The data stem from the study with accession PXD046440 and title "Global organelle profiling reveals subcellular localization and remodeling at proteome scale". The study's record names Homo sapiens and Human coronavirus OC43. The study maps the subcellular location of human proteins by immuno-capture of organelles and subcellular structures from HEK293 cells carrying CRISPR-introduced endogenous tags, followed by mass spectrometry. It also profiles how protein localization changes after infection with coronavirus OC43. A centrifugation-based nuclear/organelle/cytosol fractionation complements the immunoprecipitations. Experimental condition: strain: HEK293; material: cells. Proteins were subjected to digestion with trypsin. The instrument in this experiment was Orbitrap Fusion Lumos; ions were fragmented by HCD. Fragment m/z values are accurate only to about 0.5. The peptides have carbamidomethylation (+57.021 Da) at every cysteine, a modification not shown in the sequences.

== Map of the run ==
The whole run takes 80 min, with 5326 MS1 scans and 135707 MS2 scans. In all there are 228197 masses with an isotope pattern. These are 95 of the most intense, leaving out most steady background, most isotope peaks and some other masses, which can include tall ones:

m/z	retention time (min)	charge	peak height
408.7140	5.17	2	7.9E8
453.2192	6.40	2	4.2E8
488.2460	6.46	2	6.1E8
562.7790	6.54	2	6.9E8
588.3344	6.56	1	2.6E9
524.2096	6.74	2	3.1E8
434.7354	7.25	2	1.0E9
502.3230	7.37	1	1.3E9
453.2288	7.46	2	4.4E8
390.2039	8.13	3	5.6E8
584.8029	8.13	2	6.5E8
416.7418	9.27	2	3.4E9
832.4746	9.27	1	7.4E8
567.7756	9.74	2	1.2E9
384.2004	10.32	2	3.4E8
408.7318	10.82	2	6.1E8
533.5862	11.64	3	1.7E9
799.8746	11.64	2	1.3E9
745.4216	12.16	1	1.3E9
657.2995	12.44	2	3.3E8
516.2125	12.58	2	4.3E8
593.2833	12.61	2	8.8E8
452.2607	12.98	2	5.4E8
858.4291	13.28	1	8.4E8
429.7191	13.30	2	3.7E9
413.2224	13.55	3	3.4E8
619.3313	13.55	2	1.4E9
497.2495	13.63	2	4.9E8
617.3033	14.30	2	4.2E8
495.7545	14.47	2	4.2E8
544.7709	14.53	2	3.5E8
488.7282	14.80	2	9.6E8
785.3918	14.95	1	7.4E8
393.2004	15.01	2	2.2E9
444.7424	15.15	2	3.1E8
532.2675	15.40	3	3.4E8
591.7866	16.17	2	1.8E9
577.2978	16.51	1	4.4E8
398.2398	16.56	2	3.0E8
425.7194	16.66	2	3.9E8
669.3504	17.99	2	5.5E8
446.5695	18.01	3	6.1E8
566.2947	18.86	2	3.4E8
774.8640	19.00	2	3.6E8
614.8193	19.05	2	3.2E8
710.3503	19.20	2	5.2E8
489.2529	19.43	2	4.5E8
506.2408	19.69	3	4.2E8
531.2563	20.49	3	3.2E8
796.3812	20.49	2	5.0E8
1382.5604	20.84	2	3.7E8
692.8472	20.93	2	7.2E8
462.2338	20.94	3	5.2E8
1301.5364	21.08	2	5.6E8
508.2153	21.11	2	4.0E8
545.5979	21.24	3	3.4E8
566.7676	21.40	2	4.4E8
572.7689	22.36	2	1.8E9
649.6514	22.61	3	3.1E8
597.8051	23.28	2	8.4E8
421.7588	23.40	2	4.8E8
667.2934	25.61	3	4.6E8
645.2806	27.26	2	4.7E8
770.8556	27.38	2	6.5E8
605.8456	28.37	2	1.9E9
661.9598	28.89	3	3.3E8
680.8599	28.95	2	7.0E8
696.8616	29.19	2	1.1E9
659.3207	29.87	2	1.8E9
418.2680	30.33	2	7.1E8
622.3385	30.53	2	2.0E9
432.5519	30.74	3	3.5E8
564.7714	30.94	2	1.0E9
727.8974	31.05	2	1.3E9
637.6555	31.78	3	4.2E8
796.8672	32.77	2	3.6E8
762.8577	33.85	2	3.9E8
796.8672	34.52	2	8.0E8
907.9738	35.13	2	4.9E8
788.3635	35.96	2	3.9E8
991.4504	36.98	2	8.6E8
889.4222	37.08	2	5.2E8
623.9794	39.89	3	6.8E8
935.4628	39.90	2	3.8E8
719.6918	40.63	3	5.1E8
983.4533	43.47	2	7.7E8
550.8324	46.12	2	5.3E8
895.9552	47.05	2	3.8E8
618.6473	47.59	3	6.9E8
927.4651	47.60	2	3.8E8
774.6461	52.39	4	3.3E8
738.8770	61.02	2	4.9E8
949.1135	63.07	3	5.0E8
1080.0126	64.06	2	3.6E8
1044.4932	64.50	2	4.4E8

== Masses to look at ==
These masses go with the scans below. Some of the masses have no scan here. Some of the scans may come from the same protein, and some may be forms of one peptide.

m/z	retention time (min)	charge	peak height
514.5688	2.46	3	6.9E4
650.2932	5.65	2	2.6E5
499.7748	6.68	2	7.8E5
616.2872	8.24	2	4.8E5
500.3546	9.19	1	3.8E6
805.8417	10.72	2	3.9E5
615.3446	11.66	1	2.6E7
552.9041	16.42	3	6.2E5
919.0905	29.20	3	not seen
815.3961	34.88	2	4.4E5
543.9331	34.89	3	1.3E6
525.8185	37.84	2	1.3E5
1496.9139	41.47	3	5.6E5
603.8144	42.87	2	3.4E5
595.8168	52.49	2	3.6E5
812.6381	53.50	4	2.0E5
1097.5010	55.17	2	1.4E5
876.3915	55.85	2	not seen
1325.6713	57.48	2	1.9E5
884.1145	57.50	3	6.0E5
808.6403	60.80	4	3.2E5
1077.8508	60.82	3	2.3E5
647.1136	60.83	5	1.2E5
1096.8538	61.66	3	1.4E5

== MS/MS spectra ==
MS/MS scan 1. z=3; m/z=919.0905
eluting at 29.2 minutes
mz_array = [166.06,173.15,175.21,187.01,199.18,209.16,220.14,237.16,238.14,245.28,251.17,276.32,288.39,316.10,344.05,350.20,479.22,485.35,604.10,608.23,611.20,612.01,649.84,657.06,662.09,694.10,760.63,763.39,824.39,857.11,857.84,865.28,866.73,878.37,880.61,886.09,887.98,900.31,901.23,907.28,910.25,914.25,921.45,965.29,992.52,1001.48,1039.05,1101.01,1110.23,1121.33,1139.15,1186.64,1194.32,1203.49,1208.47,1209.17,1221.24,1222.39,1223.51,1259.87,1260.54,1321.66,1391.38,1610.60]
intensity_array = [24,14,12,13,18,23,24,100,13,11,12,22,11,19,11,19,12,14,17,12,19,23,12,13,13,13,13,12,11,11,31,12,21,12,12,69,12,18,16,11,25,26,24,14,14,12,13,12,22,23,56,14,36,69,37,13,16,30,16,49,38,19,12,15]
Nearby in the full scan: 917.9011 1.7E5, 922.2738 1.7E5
Top hit: VHLEGFNDEDVISRQDHEQETEK selected as M+1
P(correct): 0.75
Other possibilities: VHLEGFN(deam)DEDVISRQDHEQETEK, probability 0.15; VHLEGFNDEDVISRQ(deam)DHEQETEK, probability 0.05
Fragment annotation (top candidate):
* 237.16 = b2+
* 886.09 = y22+++
* 1203.49 = y20++
* 1259.87 = y21++
* 1194.32 = y20-H2O++
* 857.84 = y14++
* 209.16 = a2+
* 276.32 = y2+
* 1110.23 = y18++
* 350.20 = b3+
* 900.31 = y7+
* 694.10 = y11++
* 1101.01 = y18-H2O++
* 763.39 = y6+
* 479.22 = b4+

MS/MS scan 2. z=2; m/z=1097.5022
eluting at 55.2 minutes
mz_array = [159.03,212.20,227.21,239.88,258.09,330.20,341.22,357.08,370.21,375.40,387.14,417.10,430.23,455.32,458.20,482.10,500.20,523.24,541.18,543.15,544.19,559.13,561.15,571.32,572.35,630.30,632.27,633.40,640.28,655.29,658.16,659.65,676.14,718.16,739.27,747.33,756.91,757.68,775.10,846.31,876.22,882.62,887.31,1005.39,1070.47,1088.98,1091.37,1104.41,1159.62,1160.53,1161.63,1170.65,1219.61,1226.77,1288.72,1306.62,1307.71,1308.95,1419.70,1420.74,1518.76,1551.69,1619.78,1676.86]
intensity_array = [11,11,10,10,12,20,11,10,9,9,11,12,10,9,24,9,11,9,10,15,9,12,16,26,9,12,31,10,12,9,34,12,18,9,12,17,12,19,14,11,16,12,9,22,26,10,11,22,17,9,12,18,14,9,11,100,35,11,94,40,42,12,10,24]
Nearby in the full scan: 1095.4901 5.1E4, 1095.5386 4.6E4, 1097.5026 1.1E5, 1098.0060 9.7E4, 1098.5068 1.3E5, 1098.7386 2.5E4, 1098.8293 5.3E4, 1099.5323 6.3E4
Top hit: VDDSTGTVISDVEEDAGELSR
P(correct): 0.99
Other possibilities: -
Fragment annotation:
* 1306.62 = y12+
* 1419.70 = y13+
* 1518.76 = y14+
* 1420.74 = y13+ iso1
* 1307.71 = y12+ iso1
* 658.16 = b7-H2O+
* 632.27 = y6+
* 1676.86 = y16+
* 1104.41 = y10+
* 1005.39 = y9+
* 330.20 = b3+
* 676.14 = b7+
* 747.33 = y7+
* 561.15 = y5+
* 876.22 = y8+
* 1219.61 = y11+
* 775.10 = b8+
* 417.10 = b4+
* 500.20 = b5-H2O+
* 633.40 = y6+ iso1
* 1619.78 = y15+
* 375.40 = y3+

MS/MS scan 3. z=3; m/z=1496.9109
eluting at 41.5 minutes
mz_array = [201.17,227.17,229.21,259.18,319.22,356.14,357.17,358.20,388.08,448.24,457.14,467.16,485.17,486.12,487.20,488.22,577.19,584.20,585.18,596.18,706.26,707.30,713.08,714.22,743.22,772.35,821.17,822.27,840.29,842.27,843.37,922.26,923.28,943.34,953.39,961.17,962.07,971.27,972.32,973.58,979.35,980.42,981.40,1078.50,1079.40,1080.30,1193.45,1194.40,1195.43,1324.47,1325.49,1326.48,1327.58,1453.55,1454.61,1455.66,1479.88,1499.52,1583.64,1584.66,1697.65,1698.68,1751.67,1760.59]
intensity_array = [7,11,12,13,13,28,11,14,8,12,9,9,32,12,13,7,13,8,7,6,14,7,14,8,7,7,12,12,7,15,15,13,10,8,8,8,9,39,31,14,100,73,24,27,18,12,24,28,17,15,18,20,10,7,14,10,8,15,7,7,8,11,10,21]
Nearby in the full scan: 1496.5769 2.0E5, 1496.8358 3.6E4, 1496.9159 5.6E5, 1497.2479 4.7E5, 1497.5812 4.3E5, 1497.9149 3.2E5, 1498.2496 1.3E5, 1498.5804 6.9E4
Top hit: VEEEPEEEPEETAEDTTEDTEQDEDEEMDVGTDEEEETA
P(correct): 0.90
Other possibilities: -
Fragment annotation:
* 971.27 = b8+
* 972.32 = b8+ iso1
* 1194.40 = y11+
* 1326.48 = b11+
* 1325.49 = y12+
* 1195.43 = y11+ iso1
* 842.27 = b7+
* 1454.61 = y13+
* 358.20 = b3+
* 713.08 = b6+
* 487.20 = b4+
* 822.27 = y7+
* 229.21 = b2+
* 1698.68 = y15+
* 1327.58 = b11+ iso1
* 1455.66 = y13+ iso1
* 714.22 = b6+ iso1
* 584.20 = b5+
* 953.39 = b8-H2O+
* 943.34 = a8+
* 1583.64 = y14+
* 1584.66 = y14+ iso1
* 201.17 = a2+
* 1453.55 = b25++

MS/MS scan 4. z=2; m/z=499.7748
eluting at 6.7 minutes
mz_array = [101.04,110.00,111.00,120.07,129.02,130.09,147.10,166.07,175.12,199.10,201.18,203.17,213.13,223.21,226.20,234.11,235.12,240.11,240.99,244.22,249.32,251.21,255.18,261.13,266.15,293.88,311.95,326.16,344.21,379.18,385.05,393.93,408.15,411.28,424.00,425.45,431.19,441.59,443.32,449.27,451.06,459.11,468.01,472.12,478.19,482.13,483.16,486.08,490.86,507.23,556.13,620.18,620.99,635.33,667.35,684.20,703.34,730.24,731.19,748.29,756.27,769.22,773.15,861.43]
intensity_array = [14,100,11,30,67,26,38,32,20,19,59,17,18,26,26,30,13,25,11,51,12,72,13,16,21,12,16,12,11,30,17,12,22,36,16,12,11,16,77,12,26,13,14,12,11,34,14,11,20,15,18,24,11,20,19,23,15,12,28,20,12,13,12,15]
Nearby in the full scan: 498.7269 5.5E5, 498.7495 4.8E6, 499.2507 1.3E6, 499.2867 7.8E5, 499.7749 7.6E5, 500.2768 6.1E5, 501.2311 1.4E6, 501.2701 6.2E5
Top hit: LHQLVM(ox)NK
P(correct): 0.99
Other possibilities: -
Fragment annotation:
* 110.00 = immonium H
* 443.32 = y7++
* 251.21 = b2+
* 129.02 = y1-H2O+
* 147.10 = y1+
* 379.18 = b3+
* 223.21 = a2+
* 620.18 = y5+
* 408.15 = y3+
* 748.29 = y6+
* 490.86 = p-H2O++
* 261.13 = y2+
* 507.23 = y4+
* 620.99 = y5+ iso1

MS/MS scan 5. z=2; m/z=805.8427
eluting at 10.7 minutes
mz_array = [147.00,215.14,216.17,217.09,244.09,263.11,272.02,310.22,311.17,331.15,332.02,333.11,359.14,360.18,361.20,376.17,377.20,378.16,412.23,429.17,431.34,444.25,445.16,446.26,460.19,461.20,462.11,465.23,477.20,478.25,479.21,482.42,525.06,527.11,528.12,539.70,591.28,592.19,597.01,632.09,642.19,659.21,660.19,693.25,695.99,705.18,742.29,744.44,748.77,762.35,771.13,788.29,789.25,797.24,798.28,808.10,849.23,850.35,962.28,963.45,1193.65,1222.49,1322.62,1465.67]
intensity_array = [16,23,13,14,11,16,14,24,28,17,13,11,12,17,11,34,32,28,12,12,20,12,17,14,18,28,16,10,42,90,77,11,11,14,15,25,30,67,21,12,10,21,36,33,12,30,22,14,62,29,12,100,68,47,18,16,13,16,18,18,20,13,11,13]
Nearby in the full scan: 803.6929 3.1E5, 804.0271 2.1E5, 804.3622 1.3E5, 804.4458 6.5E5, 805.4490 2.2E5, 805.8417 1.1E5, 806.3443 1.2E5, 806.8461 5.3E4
Top hit: DSSEDDISRSENEK
P(correct): 0.98
Other possibilities: -
Fragment annotation:
* 748.77 = y13++
* 797.24 = p-H2O++
* 762.35 = y6+ or b7+
* 597.01 = y10++
* 962.28 = y8+
* 147.00 = y1+
* 744.44 = y6-H2O+ or b7-H2O+
* 272.02 = b3-H2O+
* 849.23 = b8+ or y7+

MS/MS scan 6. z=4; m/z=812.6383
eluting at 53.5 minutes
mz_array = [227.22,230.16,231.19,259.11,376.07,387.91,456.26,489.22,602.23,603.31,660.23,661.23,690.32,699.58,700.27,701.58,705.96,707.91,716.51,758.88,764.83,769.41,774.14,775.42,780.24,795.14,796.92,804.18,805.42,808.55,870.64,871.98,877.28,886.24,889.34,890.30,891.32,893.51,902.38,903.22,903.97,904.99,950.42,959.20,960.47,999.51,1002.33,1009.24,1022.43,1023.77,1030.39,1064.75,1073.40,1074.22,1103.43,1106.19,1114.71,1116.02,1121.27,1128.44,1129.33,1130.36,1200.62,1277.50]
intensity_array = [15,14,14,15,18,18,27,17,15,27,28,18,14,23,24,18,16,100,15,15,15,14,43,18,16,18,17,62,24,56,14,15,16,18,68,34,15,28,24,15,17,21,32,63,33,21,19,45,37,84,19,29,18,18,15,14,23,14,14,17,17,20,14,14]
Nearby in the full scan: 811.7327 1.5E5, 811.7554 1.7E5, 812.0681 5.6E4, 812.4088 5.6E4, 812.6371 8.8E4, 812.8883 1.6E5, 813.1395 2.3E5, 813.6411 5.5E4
Top hit: EEITM(ox)EHLEPHLQAEIVETIDNGFGHSR
P(correct): 0.99
Other possibilities: -
Fragment annotation:
* 889.34 = y8+
* 959.20 = b16++
* 774.14 = y7+
* 890.30 = y8+ iso1
* 660.23 = y6+
* 893.51 = b15-H2O++
* 456.26 = y4+
* 603.31 = y5+
* 902.38 = b15++
* 1114.71 = b19-H2O++
* 999.51 = b8+
* 1002.33 = y9+
* 886.24 = b7+
* 387.91 = y7++
* 1073.40 = b18++
* 1128.44 = b9+
* 259.11 = b2+
* 1103.43 = y10+
* 602.23 = b5-H2O+ or b15+++

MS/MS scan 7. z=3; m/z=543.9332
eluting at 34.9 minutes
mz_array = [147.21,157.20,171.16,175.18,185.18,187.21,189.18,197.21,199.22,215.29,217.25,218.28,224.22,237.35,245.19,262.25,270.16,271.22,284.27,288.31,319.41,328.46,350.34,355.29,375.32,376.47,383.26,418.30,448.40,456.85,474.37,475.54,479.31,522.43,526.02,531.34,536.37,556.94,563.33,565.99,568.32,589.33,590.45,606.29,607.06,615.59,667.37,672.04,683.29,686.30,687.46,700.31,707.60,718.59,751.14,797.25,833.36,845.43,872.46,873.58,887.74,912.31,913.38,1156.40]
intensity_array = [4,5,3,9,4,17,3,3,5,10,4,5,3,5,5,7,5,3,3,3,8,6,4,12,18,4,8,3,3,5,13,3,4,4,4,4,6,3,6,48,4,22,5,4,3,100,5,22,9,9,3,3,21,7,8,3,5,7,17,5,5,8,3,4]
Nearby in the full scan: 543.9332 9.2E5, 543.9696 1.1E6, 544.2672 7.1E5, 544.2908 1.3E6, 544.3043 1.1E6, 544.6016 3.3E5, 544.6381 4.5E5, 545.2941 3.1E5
Top hit: VHLEGFNDEDVISR
P(correct): 0.99
Other possibilities: -
Fragment annotation:
* 589.33 = y5+
* 375.32 = y3+
* 474.37 = y4+
* 175.18 = y1+
* 683.29 = b6+
* 262.25 = y2+
* 536.37 = b5+
* 456.85 = b8++
* 157.20 = y1-H2O+
* 833.36 = y7+
* 590.45 = y5+ iso1
* 245.19 = y2-NH3+
* 350.34 = b3+
* 479.31 = b4+
* 376.47 = y3+ iso1
* 475.54 = y4+ iso1

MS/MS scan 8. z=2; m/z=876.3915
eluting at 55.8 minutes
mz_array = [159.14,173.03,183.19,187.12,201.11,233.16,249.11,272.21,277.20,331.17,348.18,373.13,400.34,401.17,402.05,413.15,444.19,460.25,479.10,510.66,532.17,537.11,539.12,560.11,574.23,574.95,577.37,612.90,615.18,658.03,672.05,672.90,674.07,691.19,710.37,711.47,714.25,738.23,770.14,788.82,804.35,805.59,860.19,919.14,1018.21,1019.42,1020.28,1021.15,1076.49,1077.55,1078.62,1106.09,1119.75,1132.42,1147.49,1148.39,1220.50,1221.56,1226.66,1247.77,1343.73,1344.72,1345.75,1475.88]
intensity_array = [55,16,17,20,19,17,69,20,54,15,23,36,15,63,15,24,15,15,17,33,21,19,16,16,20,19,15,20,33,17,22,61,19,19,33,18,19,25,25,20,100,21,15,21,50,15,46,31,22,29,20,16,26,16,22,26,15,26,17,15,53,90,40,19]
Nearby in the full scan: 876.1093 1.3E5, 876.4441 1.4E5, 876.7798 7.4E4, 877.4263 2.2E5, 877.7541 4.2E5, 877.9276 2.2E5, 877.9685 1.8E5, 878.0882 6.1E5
Top hit: (ac)-GDWMTVTDPGLSSESK
P(correct): 0.90
Other possibilities: -
Fragment annotation:
* 804.35 = y8+
* 401.17 = b3+
* 159.14 = immonium W
* 1020.28 = y10+
* 373.13 = a3+
* 510.66 = y10++
* 615.18 = b5-H2O+
* 1021.15 = y10+ iso1
* 1119.75 = y11+
* 532.17 = b4+
* 187.12 = a2+
* 537.11 = y5+
* 714.25 = b6-H2O+
* 402.05 = b3+ iso1
* 1220.50 = y12+
* 460.25 = y9++

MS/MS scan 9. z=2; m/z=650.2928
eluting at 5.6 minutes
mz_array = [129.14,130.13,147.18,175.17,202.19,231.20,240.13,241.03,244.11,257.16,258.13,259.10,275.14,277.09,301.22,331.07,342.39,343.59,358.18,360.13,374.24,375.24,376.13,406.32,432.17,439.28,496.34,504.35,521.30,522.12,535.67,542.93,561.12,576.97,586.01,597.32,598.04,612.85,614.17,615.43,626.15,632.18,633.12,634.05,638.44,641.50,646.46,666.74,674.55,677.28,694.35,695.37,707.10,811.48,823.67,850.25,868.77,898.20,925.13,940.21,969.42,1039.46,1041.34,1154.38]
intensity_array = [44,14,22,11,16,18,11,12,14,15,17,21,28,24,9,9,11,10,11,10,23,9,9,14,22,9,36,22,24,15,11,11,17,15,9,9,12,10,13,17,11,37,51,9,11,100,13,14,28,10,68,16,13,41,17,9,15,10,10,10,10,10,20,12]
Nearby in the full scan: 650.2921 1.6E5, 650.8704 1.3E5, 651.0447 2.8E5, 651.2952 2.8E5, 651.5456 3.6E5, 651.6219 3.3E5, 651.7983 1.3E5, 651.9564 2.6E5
Top hit: EETEHLENGNK
P(correct): 0.98
Other possibilities: -
Fragment annotation:
* 641.50 = p-H2O++
* 129.14 = y1-H2O+
* 811.48 = y7+
* 674.55 = y6+
* 521.30 = y9++
* 432.17 = y4+
* 147.18 = y1+
* 259.10 = b2+
* 1041.34 = y9+
* 231.20 = a2+
* 561.12 = y5+
* 244.11 = y2-NH3+
* 406.32 = y7++
* 241.03 = b2-H2O+
* 626.15 = b5+
* 1039.46 = b9+
* 360.13 = b3+
* 301.22 = y3-NH3+
* 586.01 = y10++

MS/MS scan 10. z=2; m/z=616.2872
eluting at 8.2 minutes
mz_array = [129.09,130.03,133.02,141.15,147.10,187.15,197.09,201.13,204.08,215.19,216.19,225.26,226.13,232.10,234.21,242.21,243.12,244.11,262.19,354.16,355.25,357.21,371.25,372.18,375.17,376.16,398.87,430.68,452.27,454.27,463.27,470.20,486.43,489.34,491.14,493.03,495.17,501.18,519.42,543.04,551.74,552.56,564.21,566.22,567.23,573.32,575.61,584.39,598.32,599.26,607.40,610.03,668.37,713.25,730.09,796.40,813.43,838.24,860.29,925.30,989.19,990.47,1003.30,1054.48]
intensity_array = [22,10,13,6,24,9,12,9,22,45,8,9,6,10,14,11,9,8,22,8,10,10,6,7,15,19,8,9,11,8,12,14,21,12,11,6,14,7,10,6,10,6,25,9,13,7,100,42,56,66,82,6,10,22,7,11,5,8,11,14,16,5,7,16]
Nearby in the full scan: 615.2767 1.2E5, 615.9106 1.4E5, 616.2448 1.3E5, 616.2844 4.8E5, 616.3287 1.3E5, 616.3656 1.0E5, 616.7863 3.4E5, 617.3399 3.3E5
Top hit: EIEM(ox)HSINDK
P(correct): 0.99
Other possibilities: -
Fragment annotation:
* 607.40 = p-H2O++
* 215.19 = a2+
* 147.10 = y1+
* 713.25 = y6+
* 262.19 = y2+
* 129.09 = y1-H2O+
* 376.16 = y3+
* 989.19 = y8+
* 495.17 = y8++
* 489.34 = y4+
* 860.29 = y7+
* 491.14 = a4+
* 357.21 = y6++
* 519.42 = b4+
* 551.74 = y9++
* 430.68 = y7++
* 225.26 = b2-H2O+
* 354.16 = b3-H2O+
* 838.24 = b7-H2O+
* 372.18 = b3+
* 501.18 = b4-H2O+

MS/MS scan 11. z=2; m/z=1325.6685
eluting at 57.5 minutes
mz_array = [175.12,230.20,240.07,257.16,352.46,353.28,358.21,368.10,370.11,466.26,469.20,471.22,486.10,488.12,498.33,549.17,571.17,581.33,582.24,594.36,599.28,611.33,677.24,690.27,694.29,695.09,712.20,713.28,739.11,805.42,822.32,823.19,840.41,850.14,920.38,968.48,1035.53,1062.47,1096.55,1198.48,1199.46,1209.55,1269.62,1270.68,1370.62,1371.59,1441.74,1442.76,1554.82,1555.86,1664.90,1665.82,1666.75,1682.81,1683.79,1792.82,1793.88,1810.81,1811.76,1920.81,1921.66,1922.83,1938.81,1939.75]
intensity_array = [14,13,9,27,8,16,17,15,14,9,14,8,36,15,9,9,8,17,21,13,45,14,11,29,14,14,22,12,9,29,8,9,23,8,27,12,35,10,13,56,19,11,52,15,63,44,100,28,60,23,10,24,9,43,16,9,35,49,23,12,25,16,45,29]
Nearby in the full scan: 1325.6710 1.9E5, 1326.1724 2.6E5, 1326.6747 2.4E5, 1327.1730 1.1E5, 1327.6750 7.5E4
Top hit: TQQQLLQQQLATAYDDDTTSLLR
P(correct): 0.99
Other possibilities: -
Fragment annotation:
* 1441.74 = y13+
* 1370.62 = y12+
* 1554.82 = y14+
* 1198.48 = y10+
* 1269.62 = y11+
* 1810.81 = y16+
* 599.28 = b5+
* 1938.81 = y17+
* 1371.59 = y12+ iso1
* 1682.81 = y15+
* 486.10 = b4+
* 1035.53 = y9+
* 1793.88 = y16-NH3+
* 1939.75 = y17+ iso1
* 805.42 = y7+
* 690.27 = y6+
* 1442.76 = y13+ iso1
* 920.38 = y8+
* 1665.82 = y15-NH3+
* 840.41 = b7+
* 1811.76 = y16+ iso1
* 1555.86 = y14+ iso1
* 712.20 = b6+
* 582.24 = b5-NH3+
* 1199.46 = y10+ iso1
* 358.21 = b3+
* 581.33 = b5-H2O+
* 1683.79 = y15+ iso1
* 488.12 = y4+
* 1270.68 = y11+ iso1
* 694.29 = b6-H2O+
* 469.20 = b4-NH3+
* 175.12 = y1+
* 230.20 = b2+
* 1096.55 = b9+
* 713.28 = b6+ iso1
* 1920.81 = y17-H2O+
* 968.48 = b8+
* 1209.55 = b10+
* 823.19 = b7-NH3+
* 1792.82 = y16-H2O+
* 1666.75 = y15-NH3+ iso1
* 571.17 = a5+ or y5-H2O+
* 822.32 = b7-H2O+
* 471.22 = y4-NH3+

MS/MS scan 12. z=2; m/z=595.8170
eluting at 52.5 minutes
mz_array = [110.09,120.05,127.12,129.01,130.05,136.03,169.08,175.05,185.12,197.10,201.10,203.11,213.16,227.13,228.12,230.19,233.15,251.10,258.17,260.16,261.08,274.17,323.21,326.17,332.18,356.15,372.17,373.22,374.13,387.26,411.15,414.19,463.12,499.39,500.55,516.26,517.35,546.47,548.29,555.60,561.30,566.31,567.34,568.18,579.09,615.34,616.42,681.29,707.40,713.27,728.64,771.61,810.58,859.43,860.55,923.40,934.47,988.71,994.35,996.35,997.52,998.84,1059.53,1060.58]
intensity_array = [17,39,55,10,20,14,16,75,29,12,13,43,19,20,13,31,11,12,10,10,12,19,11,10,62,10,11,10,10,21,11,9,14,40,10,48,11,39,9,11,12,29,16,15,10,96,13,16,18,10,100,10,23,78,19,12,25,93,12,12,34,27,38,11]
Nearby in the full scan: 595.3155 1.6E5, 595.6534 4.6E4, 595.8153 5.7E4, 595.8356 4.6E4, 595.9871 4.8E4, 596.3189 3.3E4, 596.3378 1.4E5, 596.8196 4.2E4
Top hit: MAEMLVELVR
P(correct): 0.99
Other possibilities: -
Fragment annotation:
* 728.64 = y6+
* 615.34 = y5+
* 988.71 = y8+
* 859.43 = y7+
* 175.05 = a2+ or y1+
* 332.18 = b3+
* 516.26 = y4+
* 203.11 = b2+
* 1059.53 = y9+
* 185.12 = b2-H2O+
* 387.26 = y3+
* 274.17 = y2+
* 860.55 = y7+ iso1
* 463.12 = b4+
* 616.42 = y5+ iso1
* 1060.58 = y9+ iso1
* 517.35 = y4+ iso1
* 548.29 = a5+

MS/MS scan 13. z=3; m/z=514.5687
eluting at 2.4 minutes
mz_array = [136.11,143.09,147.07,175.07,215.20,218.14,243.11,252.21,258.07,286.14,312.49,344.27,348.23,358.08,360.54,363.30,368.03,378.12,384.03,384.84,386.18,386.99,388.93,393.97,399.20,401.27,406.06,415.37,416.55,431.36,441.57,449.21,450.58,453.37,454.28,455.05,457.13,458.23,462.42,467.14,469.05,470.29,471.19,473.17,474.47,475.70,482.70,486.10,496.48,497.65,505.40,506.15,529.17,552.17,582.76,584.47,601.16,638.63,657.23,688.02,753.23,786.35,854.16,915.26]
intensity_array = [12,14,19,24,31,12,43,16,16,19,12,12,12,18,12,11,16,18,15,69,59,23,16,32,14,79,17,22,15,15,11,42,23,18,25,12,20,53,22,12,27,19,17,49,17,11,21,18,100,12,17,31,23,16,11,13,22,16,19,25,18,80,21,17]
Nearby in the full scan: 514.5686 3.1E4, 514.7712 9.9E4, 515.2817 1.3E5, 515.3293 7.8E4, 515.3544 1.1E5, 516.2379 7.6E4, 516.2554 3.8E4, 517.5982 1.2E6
Top hit: VNGHSEETSQSPNR
P(correct): 0.99
Other possibilities: -
Fragment annotation:
* 386.18 = y3+
* 473.17 = y4+
* 243.11 = a3+
* 175.07 = y1+
* 601.16 = y5+
* 854.16 = b8+
* 753.23 = b7+
* 368.03 = y3-H2O+ or b7-H2O++

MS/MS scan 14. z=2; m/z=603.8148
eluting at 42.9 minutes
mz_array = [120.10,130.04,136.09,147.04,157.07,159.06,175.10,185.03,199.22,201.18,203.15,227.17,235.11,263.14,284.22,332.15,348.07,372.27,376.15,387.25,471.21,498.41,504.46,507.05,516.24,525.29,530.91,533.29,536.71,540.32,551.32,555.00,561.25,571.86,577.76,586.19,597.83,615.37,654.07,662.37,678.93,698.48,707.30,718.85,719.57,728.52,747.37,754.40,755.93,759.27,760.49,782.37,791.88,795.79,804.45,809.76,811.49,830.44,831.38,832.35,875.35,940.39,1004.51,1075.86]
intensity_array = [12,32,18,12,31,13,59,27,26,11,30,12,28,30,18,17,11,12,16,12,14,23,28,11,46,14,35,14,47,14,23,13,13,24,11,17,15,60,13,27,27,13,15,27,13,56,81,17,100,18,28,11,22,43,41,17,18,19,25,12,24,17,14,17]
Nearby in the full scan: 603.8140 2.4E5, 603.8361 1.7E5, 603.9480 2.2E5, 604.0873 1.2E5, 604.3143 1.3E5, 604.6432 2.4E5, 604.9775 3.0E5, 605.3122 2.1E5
Compared with scan 12, this peptide measures about 16.00 Da heavier. The peaks in common include scan 12's b2+, b3+, y3+, y4+, y5+ and y6+. Shifted by that mass: scan 12's y7+ to 875.35, y8+ to 1004.51.
Top hit: MAEM(ox)LVELVR
P(correct): 0.99
Other possibilities: -
Fragment annotation:
* 615.37 = y5+
* 175.10 = y1+ or a2+
* 728.52 = y6+
* 516.24 = y4+
* 157.07 = y1-H2O+
* 203.15 = b2+
* 185.03 = b2-H2O+
* 875.35 = y7+
* 332.15 = b3+
* 1004.51 = y8+
* 387.25 = y3+

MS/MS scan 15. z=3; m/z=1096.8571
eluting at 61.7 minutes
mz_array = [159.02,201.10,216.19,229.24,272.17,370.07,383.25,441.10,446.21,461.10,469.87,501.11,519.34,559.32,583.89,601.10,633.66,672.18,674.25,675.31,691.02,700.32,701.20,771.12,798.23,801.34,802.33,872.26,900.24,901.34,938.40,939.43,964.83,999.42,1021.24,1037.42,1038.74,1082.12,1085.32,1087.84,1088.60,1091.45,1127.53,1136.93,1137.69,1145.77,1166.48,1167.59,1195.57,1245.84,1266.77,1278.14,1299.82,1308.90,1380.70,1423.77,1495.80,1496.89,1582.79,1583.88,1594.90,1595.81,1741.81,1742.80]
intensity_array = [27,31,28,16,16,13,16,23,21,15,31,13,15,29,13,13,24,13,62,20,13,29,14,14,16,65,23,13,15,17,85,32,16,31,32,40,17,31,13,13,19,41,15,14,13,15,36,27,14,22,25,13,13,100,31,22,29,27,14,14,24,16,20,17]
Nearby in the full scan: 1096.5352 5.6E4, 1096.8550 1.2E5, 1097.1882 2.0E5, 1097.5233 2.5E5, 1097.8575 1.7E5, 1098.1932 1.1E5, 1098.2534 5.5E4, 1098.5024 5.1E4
Top hit: DISKDDPEVQFSWFVDDVEVHTAQTQPR
P(correct): 0.99
Other possibilities: -
Fragment annotation:
* 938.40 = y8+
* 801.34 = y7+
* 674.25 = b6+
* 1037.42 = y9+
* 1166.48 = y10+
* 939.43 = y8+ iso1
* 1021.24 = y26+++
* 1380.70 = y12+
* 999.42 = b9+
* 469.87 = y8++
* 201.10 = a2+
* 559.32 = b5+
* 1495.80 = y13+
* 700.32 = y6+
* 1167.59 = y10+ iso1
* 1496.89 = y13+ iso1
* 159.02 = immonium W
* 1594.90 = y14+
* 802.33 = y7+ iso1
* 675.31 = b6+ iso1
* 1741.81 = y15+
* 1742.80 = y15+ iso1
* 964.83 = y16++
* 272.17 = y2+
* 383.25 = y3-NH3+
* 798.23 = y14++
* 229.24 = b2+
* 1595.81 = y14+ iso1
* 900.24 = b8+
* 1127.53 = b10+
* 1145.77 = y19++
* 519.34 = y9++
* 701.20 = y6+ iso1
* 1195.57 = y20++
* 771.12 = b7+
* 501.11 = y4+
* 691.02 = y12++
* 583.89 = y10++

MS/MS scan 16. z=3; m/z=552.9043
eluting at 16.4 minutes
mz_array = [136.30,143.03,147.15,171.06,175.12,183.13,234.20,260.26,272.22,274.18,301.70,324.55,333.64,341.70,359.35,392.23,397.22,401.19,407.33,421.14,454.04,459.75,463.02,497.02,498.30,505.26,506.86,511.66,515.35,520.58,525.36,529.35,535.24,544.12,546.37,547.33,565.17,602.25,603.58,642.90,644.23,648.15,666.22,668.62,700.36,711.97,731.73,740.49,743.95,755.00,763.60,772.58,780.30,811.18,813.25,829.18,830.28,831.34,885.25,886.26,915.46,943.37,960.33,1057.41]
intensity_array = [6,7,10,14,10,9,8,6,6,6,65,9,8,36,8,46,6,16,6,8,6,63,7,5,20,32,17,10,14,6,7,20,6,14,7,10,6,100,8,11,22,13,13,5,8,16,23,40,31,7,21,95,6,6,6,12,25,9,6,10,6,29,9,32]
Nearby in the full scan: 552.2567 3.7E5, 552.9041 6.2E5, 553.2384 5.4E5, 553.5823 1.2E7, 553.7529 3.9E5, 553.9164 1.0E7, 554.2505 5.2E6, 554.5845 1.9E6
Top hit: LGSDM(ox)DHLQSCYSK
P(correct): 0.99
Other possibilities: -
Fragment annotation:
* 772.58 = y13++ or y6+
* 341.70 = y8+++
* 743.95 = y12++
* 644.23 = y5+
* 763.60 = y13-H2O++
* 498.30 = b9-H2O++
* 171.06 = b2+
* 515.35 = y13+++
* 642.90 = y10++
* 147.15 = y1+
* 511.66 = y8++
* 547.33 = p-H2O+++
* 700.36 = y11++
* 234.20 = y2+
* 136.30 = immonium Y
* 397.22 = y3+

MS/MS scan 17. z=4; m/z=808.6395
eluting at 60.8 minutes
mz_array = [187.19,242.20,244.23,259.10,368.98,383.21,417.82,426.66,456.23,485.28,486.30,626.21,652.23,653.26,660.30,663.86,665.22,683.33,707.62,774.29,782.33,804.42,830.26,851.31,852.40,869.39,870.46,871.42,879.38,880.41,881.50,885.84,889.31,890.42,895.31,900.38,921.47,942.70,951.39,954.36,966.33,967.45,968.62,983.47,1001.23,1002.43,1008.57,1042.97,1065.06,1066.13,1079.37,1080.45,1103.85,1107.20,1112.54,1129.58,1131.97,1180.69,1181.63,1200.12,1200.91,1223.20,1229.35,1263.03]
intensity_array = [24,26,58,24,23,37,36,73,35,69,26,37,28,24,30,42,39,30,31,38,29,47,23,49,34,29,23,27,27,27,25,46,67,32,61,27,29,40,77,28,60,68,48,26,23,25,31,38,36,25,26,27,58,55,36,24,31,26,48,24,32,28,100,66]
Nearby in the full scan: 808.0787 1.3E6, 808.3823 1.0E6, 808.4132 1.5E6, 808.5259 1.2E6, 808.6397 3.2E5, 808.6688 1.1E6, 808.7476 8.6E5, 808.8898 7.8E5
Relative to scan 6, this peptide measures about 16.00 Da lighter. The peaks in common include scan 6's b2+, y4+, y6+, y7+, y8+ and y9+. Shifted by that mass, divided by the ion's charge: scan 6's b8+ to 983.47, b9+ to 1112.54, b16++ to 951.39, b18++ to 1065.06.
Top hit: EEITMEHLEPHLQAEIVETIDNGFGHSR
P(correct): 0.90
Other possibilities: -
Fragment annotation:
* 951.39 = b16++
* 889.31 = y8+
* 1181.63 = y21++
* 804.42 = p-H2O++++
* 774.29 = y7+
* 1112.54 = b9+
* 1065.06 = b18++
* 456.23 = y4+
* 890.42 = y8+ iso1
* 707.62 = y19+++
* 660.30 = y6+
* 954.36 = y25+++
* 983.47 = b8+
* 1002.43 = y9+
* 259.10 = b2+
* 830.26 = b14++

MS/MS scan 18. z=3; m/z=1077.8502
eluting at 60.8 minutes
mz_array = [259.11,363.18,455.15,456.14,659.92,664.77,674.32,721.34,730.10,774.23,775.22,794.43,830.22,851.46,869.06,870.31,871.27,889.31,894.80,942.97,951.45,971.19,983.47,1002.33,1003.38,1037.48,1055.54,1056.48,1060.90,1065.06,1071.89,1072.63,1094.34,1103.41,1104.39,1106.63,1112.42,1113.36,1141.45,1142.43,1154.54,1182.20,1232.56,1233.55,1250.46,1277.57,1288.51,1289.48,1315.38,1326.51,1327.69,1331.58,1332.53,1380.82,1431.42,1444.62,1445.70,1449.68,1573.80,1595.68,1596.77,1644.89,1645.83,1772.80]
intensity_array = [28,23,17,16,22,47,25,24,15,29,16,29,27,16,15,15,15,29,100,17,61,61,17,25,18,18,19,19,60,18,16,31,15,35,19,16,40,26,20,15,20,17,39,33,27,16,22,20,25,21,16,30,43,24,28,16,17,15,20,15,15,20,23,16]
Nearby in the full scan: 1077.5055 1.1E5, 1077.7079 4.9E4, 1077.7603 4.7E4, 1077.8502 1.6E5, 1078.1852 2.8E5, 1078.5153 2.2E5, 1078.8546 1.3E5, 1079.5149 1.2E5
Same neutral mass as scan 17, at another charge and at about the same time. The peaks in common include that scan's b8+, b9+, b14++, b16++, b18++, y7+, y8+ and y9+.
Top hit: EEITMEHLEPHLQAEIVETIDNGFGHSR
P(correct): 0.99
Other possibilities: -
Fragment annotation:
* 894.80 = b15++
* 951.45 = b16++
* 1060.90 = y19++
* 1112.42 = b9+
* 1232.56 = y11+
* 1103.41 = y10+
* 1233.55 = y11+ iso1
* 1331.58 = y12+
* 889.31 = y8+
* 774.23 = y7+
* 794.43 = b13++
* 259.11 = b2+
* 1250.46 = y22++
* 830.22 = b14++
* 1113.36 = b9+ iso1
* 1002.33 = y9+
* 1315.38 = b23++
* 1645.83 = y15+ iso1
* 1644.89 = y15+
* 1573.80 = y14+
* 1104.39 = y10+ iso1
* 1065.06 = b18++
* 1003.38 = y9+ iso1
* 455.15 = b4-H2O+
* 983.47 = b8+
* 1445.70 = y13+ iso1
* 1444.62 = y13+
* 1772.80 = y16+
* 1071.89 = p-H2O+++
* 1106.63 = b19-H2O++
* 775.22 = y7+ iso1
* 1277.57 = b22-H2O++
* 1094.34 = b9-H2O+

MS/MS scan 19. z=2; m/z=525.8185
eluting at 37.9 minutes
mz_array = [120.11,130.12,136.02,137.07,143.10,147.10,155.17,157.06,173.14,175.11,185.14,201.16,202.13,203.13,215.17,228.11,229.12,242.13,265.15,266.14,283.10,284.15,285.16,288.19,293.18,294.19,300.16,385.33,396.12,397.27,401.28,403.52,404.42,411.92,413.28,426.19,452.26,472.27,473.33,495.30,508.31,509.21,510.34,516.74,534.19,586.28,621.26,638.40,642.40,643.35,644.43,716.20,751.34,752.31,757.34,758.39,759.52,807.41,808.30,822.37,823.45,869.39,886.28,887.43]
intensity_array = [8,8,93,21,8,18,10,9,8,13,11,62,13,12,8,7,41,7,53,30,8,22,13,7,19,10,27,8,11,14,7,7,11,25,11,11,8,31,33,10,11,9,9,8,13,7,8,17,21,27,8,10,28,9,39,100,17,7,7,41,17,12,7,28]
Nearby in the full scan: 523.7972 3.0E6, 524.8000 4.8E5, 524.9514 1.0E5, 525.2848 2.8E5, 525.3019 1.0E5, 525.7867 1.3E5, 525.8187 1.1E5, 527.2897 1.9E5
Top hit: DLALQLLHK
P(correct): 0.99
Other possibilities: -
Fragment annotation:
* 201.16 = a2+
* 822.37 = y7+
* 229.12 = b2+
* 887.43 = b8-NH3+
* 751.34 = y6+
* 300.16 = b3+
* 411.92 = y7++
* 284.15 = y2+
* 147.10 = y1+
* 823.45 = y7+ iso1
* 638.40 = y5+
* 397.27 = y3+
* 413.28 = b4+
* 752.31 = y6+ iso1
* 510.34 = y4+
* 516.74 = p-H2O++
* 130.12 = y1-NH3+
* 283.10 = b3-NH3+

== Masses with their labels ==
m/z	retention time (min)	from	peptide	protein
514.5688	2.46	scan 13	VNGHSEETSQSPNR	ERBIN
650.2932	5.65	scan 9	EETEHLENGNK	ERBIN
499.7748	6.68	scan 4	LHQLVM(ox)NK	SSX2IP
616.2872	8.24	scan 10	EIEM(ox)HSINDK	KDSR
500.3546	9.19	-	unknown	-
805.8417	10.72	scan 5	DSSEDDISRSENEK	OBI1
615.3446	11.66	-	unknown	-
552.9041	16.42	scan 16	LGSDM(ox)DHLQSCYSK	SSX2IP
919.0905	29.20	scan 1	VHLEGFNDEDVISRQDHEQETEK selected as M+1 (uncertain)	SSX2IP
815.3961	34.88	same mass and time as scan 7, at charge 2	VHLEGFNDEDVISR	SSX2IP
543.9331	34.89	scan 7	VHLEGFNDEDVISR	SSX2IP
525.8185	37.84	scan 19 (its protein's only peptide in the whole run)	DLALQLLHK	AEN (rests on one peptide)
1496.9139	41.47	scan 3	VEEEPEEEPEETAEDTTEDTEQDEDEEMDVGTDEEEETA	HSP90B1
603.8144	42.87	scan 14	MAEM(ox)LVELVR	MRFAP1
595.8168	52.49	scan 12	MAEMLVELVR	MRFAP1
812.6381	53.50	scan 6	EEITM(ox)EHLEPHLQAEIVETIDNGFGHSR	TOR3A
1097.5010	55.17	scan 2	VDDSTGTVISDVEEDAGELSR	SSX2IP
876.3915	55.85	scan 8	(ac)-GDWMTVTDPGLSSESK	SSX2IP
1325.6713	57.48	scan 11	TQQQLLQQQLATAYDDDTTSLLR	SSX2IP
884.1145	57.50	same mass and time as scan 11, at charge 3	TQQQLLQQQLATAYDDDTTSLLR	SSX2IP
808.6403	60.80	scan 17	EEITMEHLEPHLQAEIVETIDNGFGHSR	TOR3A
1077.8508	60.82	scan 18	EEITMEHLEPHLQAEIVETIDNGFGHSR	TOR3A
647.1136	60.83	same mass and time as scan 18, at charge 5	EEITMEHLEPHLQAEIVETIDNGFGHSR	TOR3A
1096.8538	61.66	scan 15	DISKDDPEVQFSWFVDDVEVHTAQTQPR	-

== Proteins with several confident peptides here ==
- Scans 1, 2, 4, 7, 8, 11 and 16: 7 peptides of Afadin- and alpha-actinin-binding protein (SSX2IP, Q9Y2D8). These scans cover residues 2-17, 127-140, 212-219, 303-323, 363-385 and 399-421 of its 614 residues.
- Scans 9 and 13: 2 peptides of Erbin (ERBIN, Q96RT1). These scans cover residues 802-812 and 822-835 of its 1412 residues.